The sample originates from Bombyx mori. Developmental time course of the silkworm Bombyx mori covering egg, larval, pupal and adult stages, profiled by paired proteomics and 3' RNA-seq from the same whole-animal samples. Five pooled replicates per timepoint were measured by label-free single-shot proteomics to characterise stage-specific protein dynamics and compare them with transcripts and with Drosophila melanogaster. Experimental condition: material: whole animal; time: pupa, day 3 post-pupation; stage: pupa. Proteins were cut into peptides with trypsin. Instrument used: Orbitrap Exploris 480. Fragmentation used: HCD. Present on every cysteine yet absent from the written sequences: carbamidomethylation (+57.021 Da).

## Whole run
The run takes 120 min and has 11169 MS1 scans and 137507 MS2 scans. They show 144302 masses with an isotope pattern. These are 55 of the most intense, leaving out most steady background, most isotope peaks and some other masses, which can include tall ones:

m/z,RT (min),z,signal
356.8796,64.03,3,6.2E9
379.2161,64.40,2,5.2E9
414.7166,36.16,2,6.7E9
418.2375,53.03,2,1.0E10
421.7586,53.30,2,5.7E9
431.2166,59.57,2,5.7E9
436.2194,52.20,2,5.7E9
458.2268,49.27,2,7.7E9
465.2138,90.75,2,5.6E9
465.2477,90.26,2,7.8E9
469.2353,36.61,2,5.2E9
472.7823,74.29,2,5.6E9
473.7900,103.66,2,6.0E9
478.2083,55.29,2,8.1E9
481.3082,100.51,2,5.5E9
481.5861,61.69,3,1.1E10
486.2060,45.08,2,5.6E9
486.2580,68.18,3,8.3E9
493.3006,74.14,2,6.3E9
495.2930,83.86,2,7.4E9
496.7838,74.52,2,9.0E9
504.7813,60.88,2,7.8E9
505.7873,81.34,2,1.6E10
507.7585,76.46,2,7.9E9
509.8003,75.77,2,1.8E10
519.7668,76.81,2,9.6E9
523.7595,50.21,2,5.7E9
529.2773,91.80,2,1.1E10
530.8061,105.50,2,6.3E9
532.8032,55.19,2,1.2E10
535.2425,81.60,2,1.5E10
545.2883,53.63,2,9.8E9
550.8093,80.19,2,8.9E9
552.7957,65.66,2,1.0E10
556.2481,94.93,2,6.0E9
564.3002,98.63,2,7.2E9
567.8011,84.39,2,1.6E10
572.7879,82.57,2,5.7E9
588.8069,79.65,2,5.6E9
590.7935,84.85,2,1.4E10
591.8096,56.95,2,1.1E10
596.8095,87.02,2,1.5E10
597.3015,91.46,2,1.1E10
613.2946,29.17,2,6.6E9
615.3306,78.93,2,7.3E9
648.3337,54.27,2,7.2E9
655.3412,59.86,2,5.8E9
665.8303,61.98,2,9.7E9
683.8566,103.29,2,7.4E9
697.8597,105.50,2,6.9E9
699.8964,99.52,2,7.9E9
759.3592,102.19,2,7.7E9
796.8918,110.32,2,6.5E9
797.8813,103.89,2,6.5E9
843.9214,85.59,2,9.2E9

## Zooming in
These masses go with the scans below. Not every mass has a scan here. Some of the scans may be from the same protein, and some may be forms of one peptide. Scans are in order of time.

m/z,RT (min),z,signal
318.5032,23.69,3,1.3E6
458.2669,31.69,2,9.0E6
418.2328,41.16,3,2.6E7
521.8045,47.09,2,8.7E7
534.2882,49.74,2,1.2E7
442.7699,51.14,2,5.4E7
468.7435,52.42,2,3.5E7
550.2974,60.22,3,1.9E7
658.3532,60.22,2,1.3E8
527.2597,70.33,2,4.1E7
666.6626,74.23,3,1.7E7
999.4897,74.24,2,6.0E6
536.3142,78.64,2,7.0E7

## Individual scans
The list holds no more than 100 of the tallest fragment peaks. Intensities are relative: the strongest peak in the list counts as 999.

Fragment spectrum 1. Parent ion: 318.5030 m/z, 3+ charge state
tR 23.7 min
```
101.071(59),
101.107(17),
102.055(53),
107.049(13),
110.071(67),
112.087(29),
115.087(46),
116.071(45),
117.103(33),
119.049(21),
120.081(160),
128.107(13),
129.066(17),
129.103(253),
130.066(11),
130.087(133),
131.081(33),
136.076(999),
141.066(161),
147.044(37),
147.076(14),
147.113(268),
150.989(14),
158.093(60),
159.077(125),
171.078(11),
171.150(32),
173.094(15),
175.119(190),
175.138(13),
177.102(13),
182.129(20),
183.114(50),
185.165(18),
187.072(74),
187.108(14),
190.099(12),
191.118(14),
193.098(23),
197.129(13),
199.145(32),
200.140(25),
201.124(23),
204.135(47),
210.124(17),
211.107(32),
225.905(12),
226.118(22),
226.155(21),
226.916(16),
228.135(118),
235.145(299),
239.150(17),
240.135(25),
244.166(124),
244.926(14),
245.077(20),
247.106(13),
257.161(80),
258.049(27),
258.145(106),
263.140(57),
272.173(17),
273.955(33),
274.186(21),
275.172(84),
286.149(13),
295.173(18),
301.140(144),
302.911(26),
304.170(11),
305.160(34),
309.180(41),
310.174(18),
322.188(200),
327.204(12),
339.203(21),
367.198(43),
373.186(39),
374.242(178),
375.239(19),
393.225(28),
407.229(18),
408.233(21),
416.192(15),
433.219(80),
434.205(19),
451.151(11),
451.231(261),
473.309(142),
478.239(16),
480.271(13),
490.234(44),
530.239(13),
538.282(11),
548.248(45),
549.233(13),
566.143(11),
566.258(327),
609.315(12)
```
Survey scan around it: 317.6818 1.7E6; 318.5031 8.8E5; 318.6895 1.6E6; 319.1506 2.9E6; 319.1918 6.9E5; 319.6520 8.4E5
Fragment assignments: none made
Suggested sequence: no confident match

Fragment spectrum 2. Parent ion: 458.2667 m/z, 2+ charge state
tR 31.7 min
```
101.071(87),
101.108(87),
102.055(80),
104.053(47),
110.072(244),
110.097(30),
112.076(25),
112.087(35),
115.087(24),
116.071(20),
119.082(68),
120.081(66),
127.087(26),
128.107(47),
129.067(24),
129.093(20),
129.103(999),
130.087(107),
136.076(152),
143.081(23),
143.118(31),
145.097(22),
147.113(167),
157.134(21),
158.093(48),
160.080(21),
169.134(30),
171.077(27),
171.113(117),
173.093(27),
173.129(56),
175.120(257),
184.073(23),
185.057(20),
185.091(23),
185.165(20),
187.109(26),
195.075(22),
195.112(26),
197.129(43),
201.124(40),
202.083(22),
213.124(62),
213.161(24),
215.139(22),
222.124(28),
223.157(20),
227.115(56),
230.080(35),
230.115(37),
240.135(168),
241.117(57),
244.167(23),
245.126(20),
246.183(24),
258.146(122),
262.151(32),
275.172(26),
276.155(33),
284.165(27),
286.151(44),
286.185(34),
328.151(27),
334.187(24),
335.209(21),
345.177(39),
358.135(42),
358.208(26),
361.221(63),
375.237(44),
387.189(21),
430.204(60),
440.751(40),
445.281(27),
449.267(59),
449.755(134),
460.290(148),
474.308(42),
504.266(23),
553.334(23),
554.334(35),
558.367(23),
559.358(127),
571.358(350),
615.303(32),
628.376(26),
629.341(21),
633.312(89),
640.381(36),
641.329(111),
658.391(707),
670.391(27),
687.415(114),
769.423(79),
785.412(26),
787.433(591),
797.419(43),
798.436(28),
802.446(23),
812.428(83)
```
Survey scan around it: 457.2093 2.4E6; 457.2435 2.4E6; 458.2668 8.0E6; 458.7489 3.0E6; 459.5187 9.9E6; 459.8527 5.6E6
Fragment assignments: [(175.120, "y1"), (375.237, "y3"), (474.308, "y4"), (571.358, "y5"), (286.185, "y5++"), (658.391, "y6"), (787.433, "y7"), (258.146, "b2"), (345.177, "b3"), (158.093, "y1-NH3"), (358.208, "y3-NH3"), (554.334, "y5-NH3"), (640.381, "y6-H2O"), (769.423, "y7-H2O"), (240.135, "b2-H2O"), (241.117, "b2-NH3"), (328.151, "b3-NH3"), (262.151, "b5-H2O++"), (101.108, "a1"), (449.267, "precursor-H2O++"), (449.755, "precursor-NH3++"), (102.055, "imm. E"), (112.087, "imm. R-NH3")]
Suggested sequence: KESPVSLR
Estimated probability: 0.98
Another precursor seems to contribute: NDQVVVSR/2 at m/z 458.75, with b2 230.080, b3 358.135, y3 361.221, y4 460.290, y5 559.358, y6 687.415, y7 802.446

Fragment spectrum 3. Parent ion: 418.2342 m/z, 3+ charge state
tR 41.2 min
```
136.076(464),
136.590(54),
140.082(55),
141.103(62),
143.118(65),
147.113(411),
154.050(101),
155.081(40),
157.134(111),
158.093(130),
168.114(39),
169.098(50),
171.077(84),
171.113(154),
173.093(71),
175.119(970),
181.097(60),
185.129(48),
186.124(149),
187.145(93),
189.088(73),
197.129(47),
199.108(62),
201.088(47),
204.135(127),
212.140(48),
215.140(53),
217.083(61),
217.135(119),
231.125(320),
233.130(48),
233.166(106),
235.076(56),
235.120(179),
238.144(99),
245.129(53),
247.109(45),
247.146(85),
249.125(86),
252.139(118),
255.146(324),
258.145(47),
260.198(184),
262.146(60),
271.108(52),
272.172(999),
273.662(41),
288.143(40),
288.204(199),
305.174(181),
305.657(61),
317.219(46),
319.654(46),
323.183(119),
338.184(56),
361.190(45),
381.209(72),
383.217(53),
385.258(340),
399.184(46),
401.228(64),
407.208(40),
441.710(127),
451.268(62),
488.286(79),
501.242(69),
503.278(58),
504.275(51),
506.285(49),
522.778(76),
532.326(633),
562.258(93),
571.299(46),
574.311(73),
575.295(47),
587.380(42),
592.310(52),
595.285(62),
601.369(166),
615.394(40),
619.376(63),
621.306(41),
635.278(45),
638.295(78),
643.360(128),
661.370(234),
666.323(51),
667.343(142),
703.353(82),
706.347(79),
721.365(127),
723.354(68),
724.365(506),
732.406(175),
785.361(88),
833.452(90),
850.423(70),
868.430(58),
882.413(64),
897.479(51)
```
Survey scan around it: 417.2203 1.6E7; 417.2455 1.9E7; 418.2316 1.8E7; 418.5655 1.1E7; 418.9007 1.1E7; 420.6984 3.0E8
Fragment assignments: [(175.119, "y1"), (272.172, "y2"), (136.590, "y2++"), (385.258, "y3"), (532.326, "y4"), (661.370, "y5"), (732.406, "y6"), (833.452, "y7"), (186.124, "b2"), (323.183, "b3"), (721.365, "b7"), (361.190, "b7++"), (868.430, "b8"), (158.093, "y1-NH3"), (255.146, "y2-NH3"), (643.360, "y5-H2O"), (168.114, "b2-H2O"), (169.098, "b2-NH3"), (305.174, "b3-H2O"), (503.278, "b5-H2O"), (252.139, "b5-H2O++"), (574.311, "b6-H2O"), (575.295, "b6-NH3"), (703.353, "b7-H2O"), (850.423, "b8-H2O"), (155.081, "internal TA-H2O"), (171.113, "internal PT-CO"), (173.093, "internal TA"), (181.097, "internal PT-H2O"), (199.108, "internal PT"), (201.088, "internal AE"), (235.120, "internal HP"), (407.208, "internal HPTA")]
Suggested sequence: GKHPTAEFLPR
Estimated probability: 0.99

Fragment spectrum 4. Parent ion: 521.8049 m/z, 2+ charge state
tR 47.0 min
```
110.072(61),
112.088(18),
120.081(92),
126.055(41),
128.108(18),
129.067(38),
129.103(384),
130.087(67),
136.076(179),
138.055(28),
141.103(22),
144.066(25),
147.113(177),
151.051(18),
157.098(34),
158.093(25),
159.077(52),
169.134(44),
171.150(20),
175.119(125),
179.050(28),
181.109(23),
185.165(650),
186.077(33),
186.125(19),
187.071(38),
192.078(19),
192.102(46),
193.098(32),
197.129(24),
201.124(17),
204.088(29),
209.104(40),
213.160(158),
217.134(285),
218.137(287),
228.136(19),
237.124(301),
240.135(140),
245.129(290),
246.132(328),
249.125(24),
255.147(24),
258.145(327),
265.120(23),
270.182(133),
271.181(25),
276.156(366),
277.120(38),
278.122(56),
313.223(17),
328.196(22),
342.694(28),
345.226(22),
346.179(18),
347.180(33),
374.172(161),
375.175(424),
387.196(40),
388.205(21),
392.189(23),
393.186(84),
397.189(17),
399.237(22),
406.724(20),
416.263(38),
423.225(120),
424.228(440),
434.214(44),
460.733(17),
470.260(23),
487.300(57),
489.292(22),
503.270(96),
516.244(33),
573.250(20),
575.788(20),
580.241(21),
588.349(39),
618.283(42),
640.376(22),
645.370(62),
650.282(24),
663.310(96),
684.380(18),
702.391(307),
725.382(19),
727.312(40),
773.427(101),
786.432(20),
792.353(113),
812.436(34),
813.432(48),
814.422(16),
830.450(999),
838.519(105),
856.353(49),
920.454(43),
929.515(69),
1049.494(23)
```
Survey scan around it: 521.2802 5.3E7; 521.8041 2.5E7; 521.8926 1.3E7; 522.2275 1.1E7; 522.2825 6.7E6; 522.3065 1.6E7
Fragment assignments: [(175.119, "y1"), (345.226, "y3"), (416.263, "y4"), (487.300, "y5"), (588.349, "y6"), (645.370, "y7"), (702.391, "y8"), (773.427, "y9"), (830.450, "y10"), (929.515, "y11"), (213.160, "b2"), (270.182, "b3"), (158.093, "y1-NH3"), (271.181, "y2-NH3"), (328.196, "y3-NH3"), (399.237, "y4-NH3"), (684.380, "y8-H2O"), (342.694, "y8-H2O++"), (812.436, "y10-H2O"), (406.724, "y10-H2O++"), (185.165, "a2"), (228.136, "internal VGA"), (112.088, "imm. R-NH3")]
Suggested sequence: LVGAGGTAAGLR
Estimated probability: 0.99

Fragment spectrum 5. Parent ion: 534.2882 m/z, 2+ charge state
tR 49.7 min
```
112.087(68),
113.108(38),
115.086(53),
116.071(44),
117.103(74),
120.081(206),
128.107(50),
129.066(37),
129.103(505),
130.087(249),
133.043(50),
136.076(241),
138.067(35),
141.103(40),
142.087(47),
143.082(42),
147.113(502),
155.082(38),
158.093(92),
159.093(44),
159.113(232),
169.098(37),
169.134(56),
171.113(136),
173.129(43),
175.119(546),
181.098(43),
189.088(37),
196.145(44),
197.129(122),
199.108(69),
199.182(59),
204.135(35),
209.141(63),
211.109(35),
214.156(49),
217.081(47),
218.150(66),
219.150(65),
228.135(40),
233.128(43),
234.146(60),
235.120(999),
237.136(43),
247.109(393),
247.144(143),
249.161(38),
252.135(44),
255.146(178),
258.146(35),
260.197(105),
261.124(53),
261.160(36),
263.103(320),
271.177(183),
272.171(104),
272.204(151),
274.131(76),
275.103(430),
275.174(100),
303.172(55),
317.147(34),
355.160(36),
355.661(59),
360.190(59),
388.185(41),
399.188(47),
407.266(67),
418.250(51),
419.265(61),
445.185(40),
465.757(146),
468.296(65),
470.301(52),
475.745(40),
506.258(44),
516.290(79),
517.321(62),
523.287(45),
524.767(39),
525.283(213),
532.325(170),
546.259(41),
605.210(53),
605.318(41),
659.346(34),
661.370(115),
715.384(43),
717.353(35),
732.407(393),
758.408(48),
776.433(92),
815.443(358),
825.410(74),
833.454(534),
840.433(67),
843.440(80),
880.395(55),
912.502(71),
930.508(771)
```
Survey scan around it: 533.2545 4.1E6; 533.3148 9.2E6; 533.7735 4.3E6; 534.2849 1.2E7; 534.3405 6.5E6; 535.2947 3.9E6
Against scan 3, this peptide measures about 185.12 Da lighter. The peaks in common include scan 3's y1, y2, y4, y5, y6 and y7.
Fragment assignments: [(175.119, "y1"), (272.171, "y2"), (532.325, "y4"), (661.370, "y5"), (732.407, "y6"), (833.454, "y7"), (930.508, "y8"), (465.757, "y8++"), (235.120, "b2"), (158.093, "y1-NH3"), (255.146, "y2-NH3"), (715.384, "y6-NH3"), (815.443, "y7-H2O"), (912.502, "y8-H2O"), (525.283, "precursor-H2O++"), (171.113, "internal PT-CO"), (181.098, "internal PT-H2O"), (199.108, "internal PT"), (261.160, "internal FL"), (399.188, "internal PTAE"), (546.259, "internal PTAEF"), (659.346, "internal PTAEFL"), (112.087, "imm. R-NH3"), (120.081, "imm. F")]
Suggested sequence: HPTAEFLPR
Estimated probability: 0.99

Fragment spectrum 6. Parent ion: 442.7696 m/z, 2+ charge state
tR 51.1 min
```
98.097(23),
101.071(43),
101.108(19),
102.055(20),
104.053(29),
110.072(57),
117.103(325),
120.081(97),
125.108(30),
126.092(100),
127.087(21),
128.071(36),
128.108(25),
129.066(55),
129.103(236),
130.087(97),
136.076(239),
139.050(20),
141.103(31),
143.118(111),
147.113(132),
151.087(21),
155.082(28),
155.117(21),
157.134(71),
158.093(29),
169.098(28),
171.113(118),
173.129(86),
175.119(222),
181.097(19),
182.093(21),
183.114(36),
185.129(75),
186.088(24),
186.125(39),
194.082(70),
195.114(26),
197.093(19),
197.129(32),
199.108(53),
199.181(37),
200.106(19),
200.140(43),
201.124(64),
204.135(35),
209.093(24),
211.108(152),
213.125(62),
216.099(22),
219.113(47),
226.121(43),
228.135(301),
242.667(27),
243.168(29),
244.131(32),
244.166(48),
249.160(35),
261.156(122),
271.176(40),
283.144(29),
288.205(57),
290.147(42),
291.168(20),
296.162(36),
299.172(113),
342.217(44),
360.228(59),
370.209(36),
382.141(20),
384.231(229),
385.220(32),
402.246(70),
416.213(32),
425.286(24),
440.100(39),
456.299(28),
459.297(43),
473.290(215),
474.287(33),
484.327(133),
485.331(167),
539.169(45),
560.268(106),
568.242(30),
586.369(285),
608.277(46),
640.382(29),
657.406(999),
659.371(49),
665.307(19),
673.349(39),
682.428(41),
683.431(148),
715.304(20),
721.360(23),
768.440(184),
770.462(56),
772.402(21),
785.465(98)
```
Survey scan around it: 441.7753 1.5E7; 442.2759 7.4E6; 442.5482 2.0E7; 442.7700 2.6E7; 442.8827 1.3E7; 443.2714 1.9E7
Fragment assignments: [(175.119, "y1"), (288.205, "y2"), (402.246, "y3"), (586.369, "y5"), (657.406, "y6"), (785.465, "y7"), (228.135, "b2"), (299.172, "b3"), (158.093, "y1-NH3"), (385.220, "y3-NH3"), (640.382, "y6-NH3"), (768.440, "y7-NH3"), (211.108, "b2-NH3"), (200.140, "a2"), (271.176, "a3"), (370.209, "internal ALAN"), (101.071, "imm. Q")]
Suggested sequence: VQALANLR
Estimated probability: 0.99

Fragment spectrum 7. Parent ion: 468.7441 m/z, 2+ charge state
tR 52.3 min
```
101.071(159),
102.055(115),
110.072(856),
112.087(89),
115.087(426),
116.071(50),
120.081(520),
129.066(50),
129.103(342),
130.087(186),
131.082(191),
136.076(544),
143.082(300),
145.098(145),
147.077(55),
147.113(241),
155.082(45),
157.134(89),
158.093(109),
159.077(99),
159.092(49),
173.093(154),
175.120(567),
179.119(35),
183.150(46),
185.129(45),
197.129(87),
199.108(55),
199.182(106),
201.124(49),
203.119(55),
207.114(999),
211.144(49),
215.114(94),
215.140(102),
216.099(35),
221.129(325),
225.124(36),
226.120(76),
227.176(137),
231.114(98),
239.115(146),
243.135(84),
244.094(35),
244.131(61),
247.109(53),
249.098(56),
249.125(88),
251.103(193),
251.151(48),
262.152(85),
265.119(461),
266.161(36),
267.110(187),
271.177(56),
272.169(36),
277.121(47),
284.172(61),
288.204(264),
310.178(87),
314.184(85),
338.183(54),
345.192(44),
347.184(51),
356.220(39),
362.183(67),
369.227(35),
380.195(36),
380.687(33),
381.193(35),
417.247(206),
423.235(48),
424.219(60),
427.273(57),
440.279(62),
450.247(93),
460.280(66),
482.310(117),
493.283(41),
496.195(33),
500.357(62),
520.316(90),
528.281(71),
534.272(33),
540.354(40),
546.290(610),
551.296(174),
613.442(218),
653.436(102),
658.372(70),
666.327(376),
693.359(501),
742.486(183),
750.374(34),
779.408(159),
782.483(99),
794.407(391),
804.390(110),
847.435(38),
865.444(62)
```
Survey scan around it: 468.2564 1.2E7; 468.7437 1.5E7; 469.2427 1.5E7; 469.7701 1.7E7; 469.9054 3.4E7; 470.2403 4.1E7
Fragment assignments: [(175.120, "y1"), (288.204, "y2"), (417.247, "y3"), (546.290, "y4"), (693.359, "y5"), (347.184, "y5++"), (794.407, "y6"), (865.444, "y7"), (143.082, "b2"), (244.131, "b3"), (158.093, "y1-NH3"), (271.177, "y2-NH3"), (528.281, "y4-H2O"), (847.435, "y7-H2O"), (424.219, "y7-H2O++"), (226.120, "b3-H2O"), (115.087, "a2"), (102.055, "imm. E"), (112.087, "imm. R-NH3"), (120.081, "imm. F")]
Suggested sequence: AATFEELR
Estimated probability: 0.99

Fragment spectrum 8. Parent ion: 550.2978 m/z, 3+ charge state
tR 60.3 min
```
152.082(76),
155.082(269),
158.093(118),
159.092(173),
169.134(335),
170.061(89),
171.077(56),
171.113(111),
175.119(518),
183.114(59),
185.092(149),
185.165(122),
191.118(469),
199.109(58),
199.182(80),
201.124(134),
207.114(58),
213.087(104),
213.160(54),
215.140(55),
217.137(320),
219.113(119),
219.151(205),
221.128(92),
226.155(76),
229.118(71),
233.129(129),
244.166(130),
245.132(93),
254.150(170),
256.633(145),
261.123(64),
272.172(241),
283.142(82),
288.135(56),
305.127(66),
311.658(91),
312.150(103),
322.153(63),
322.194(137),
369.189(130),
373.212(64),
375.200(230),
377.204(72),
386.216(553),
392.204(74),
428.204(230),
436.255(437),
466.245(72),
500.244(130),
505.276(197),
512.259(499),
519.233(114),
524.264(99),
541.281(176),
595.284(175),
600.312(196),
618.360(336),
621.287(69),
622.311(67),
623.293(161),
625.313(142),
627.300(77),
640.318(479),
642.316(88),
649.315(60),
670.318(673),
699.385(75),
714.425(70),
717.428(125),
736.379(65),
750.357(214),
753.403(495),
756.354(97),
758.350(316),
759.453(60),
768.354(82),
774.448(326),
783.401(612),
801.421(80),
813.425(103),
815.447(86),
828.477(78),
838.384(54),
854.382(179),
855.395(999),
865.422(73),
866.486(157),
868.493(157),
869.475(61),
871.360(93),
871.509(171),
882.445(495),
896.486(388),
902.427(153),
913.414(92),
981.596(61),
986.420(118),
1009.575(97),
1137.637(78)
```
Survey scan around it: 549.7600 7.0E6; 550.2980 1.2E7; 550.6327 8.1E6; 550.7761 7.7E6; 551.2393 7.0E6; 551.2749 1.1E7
Fragment assignments: [(175.119, "y1"), (375.200, "y3"), (512.259, "y4"), (256.633, "y4++"), (640.318, "y5"), (753.403, "y6"), (377.204, "y6++"), (866.486, "y7"), (369.189, "b3"), (670.318, "b6"), (783.401, "b7"), (392.204, "b7++"), (896.486, "b8"), (1009.575, "b9"), (1137.637, "b10"), (158.093, "y1-NH3"), (622.311, "y5-H2O"), (623.293, "y5-NH3"), (311.658, "y5-H2O++"), (312.150, "y5-NH3++"), (736.379, "y6-NH3"), (868.493, "a8"), (627.300, "internal PDTAEL")]
Suggested sequence: RPDTAELLLQHAER
Estimated probability: 0.99
Another precursor seems to contribute: IDPGVLTQTR/2 at m/z 550.31, with b2 229.118, y4 505.276, y5 618.360, y6 717.428, y7 774.448

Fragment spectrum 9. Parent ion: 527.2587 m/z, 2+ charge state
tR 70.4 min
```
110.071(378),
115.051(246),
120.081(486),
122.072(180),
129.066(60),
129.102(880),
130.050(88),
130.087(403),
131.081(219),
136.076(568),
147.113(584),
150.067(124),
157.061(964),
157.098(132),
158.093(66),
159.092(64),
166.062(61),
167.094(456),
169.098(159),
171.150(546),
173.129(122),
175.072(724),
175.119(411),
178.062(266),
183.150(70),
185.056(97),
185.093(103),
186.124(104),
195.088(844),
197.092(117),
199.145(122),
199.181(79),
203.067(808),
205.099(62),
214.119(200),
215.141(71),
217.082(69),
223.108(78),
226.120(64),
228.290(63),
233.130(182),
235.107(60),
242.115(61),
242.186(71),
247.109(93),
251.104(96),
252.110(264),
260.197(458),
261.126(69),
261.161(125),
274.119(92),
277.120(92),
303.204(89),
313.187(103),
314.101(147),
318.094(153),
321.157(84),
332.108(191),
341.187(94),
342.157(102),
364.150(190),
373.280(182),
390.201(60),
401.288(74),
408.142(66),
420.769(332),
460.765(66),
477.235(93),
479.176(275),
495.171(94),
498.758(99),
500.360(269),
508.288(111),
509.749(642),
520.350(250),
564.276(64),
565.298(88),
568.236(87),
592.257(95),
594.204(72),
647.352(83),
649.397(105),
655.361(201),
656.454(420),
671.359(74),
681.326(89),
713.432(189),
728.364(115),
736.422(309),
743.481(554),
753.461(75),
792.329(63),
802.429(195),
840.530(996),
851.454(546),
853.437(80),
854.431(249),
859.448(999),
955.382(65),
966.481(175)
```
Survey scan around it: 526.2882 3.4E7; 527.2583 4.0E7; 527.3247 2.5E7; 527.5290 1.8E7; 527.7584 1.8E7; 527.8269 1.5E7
Fragment assignments: [(147.113, "y1"), (260.197, "y2"), (373.280, "y3"), (520.350, "y4"), (649.397, "y5"), (736.422, "y6"), (851.454, "y7"), (966.481, "y8"), (203.067, "b2"), (318.094, "b3"), (129.102, "y1-H2O"), (130.087, "y1-NH3"), (242.186, "y2-H2O"), (185.056, "b2-H2O"), (175.072, "a2"), (314.101, "internal DSE-H2O"), (332.108, "internal DSE"), (364.150, "internal SEF"), (390.201, "internal EFL"), (477.235, "internal SEFL"), (479.176, "internal DSEF"), (120.081, "imm. F")]
Suggested sequence: SDDSEFLLK
Estimated probability: 0.99
Another precursor seems to contribute: VNPSGVVILR/2 at m/z 527.32, with y1 175.119, b2 214.119, y3 401.288, y4 500.360, y7 743.481, y8 840.530

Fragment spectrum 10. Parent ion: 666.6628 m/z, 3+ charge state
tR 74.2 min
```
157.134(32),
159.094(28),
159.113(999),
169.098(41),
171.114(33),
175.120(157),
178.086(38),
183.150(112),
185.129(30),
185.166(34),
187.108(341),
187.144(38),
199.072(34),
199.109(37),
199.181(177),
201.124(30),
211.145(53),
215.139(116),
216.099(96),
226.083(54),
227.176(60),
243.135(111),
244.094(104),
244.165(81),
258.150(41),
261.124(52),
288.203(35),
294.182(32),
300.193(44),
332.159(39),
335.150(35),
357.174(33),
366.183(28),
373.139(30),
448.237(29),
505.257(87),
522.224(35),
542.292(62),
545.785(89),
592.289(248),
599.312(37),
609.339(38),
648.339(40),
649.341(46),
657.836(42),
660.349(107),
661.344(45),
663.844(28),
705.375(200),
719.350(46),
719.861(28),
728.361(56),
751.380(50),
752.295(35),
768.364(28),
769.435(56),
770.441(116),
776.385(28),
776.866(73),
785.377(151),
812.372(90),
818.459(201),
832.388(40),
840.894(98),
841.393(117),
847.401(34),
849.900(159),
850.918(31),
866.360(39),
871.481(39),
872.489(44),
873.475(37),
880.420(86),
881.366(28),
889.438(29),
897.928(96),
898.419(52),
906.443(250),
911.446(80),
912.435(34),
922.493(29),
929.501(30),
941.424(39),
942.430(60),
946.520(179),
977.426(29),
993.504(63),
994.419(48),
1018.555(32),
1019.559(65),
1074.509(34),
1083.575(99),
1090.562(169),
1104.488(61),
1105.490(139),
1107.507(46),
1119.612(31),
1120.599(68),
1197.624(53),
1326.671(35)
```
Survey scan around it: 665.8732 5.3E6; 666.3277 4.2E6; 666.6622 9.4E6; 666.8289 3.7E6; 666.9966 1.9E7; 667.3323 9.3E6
Fragment assignments: [(175.120, "y1"), (335.150, "y2"), (448.237, "y3"), (505.257, "y4"), (592.289, "y5"), (705.375, "y6"), (818.459, "y7"), (946.520, "y8"), (1083.575, "y9"), (542.292, "y9++"), (1197.624, "y10"), (599.312, "y10++"), (1326.671, "y11"), (663.844, "y11++"), (728.361, "y12++"), (785.377, "y13++"), (849.900, "y14++"), (906.443, "y15++"), (187.108, "b2"), (300.193, "b3"), (912.435, "b16++"), (929.501, "y8-NH3"), (719.350, "y12-H2O++"), (776.866, "y13-NH3++"), (840.894, "y14-H2O++"), (841.393, "y14-NH3++"), (897.928, "y15-NH3++"), (169.098, "b2-H2O"), (159.113, "a2"), (171.114, "internal GL"), (199.181, "internal LL-CO"), (201.124, "internal LS"), (215.139, "internal LE-CO"), (216.099, "internal EN-CO"), (226.083, "internal EN-H2O"), (227.176, "internal LL"), (243.135, "internal LE"), (244.094, "internal EN"), (373.139, "internal ENE")]
Suggested sequence: SVLENEENHQLLSGLCR
Estimated probability: 0.99

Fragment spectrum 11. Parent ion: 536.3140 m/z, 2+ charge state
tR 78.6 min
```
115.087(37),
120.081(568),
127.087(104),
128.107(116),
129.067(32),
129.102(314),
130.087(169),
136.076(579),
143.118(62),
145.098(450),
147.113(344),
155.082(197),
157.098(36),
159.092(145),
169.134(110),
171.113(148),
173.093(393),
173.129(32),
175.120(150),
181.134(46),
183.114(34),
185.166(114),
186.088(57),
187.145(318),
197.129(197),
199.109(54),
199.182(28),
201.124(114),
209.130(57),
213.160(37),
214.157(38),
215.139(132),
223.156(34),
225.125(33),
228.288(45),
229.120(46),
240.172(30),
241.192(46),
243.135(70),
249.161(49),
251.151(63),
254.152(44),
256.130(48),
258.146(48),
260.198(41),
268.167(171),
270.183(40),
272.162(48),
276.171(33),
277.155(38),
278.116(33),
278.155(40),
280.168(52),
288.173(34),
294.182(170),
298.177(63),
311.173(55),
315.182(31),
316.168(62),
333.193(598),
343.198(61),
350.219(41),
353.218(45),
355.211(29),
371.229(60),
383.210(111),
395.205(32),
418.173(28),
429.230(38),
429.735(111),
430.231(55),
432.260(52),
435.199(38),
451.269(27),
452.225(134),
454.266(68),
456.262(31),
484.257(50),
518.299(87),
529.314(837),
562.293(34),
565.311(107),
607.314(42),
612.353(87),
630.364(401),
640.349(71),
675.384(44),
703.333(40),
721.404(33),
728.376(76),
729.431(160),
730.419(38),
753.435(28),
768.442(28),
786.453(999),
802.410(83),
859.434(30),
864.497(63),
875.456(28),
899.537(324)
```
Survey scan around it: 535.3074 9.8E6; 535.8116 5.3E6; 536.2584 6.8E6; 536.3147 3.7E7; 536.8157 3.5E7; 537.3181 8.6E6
Fragment assignments: [(147.113, "y1"), (333.193, "y2"), (432.260, "y3"), (529.314, "y4"), (630.364, "y5"), (729.431, "y6"), (786.453, "y7"), (899.537, "y8"), (173.093, "b2"), (343.198, "b4"), (129.102, "y1-H2O"), (130.087, "y1-NH3"), (315.182, "y2-H2O"), (316.168, "y2-NH3"), (612.353, "y5-H2O"), (768.442, "y7-H2O"), (155.082, "b2-H2O"), (268.167, "b3-H2O"), (145.098, "a2"), (143.118, "internal LG-CO"), (157.098, "internal GV"), (169.134, "internal PV-CO"), (171.113, "internal LG"), (173.129, "internal VT-CO"), (183.114, "internal VT-H2O"), (187.145, "internal TL-CO"), (197.129, "internal PV"), (199.109, "internal TP"), (201.124, "internal VT"), (215.139, "internal TL"), (254.152, "internal TLG-H2O"), (258.146, "internal GVT"), (270.183, "internal LGV"), (272.162, "internal TLG"), (280.168, "internal VTP-H2O"), (298.177, "internal VTP"), (371.229, "internal TLGV"), (383.210, "internal PVW"), (484.257, "internal TPVW"), (159.092, "imm. W")]
Suggested sequence: ATLGVTPVWK
Estimated probability: 0.99

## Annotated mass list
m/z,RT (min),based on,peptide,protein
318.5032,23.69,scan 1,no label,-
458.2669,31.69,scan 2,KESPVSLR,Vitellogenin domain-containing protein (A0A8R2R577)
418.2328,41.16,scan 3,GKHPTAEFLPR,Vitellogenin domain-containing protein (A0A8R2R577)
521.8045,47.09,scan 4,LVGAGGTAAGLR,Vitellogenin domain-containing protein (A0A8R2R577)
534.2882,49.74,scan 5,HPTAEFLPR,Vitellogenin domain-containing protein (A0A8R2R577)
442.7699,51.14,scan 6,VQALANLR,Vitellogenin domain-containing protein (A0A8R2R577)
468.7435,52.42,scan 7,AATFEELR,Vitellogenin domain-containing protein (A0A8R2R577)
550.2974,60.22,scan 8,RPDTAELLLQHAER,Vitellogenin domain-containing protein (A0A8R2R577)
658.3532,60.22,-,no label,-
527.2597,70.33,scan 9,SDDSEFLLK,Vitellogenin domain-containing protein (A0A8R2R577)
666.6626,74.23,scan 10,SVLENEENHQLLSGLCR,Vitellogenin domain-containing protein (A0A8R2R577)
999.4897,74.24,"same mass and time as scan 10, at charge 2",SVLENEENHQLLSGLCR,Vitellogenin domain-containing protein (A0A8R2R577)
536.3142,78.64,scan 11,ATLGVTPVWK,Vitellogenin domain-containing protein (A0A8R2R577)

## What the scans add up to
- Scans 2, 3, 4, 5, 6, 7, 8, 9, 10 and 11: 10 peptides of Vitellogenin domain-containing protein (A0A8R2R577). These scans cover residues 63-81, 93-103, 318-354 and 453-482 of its 683 residues.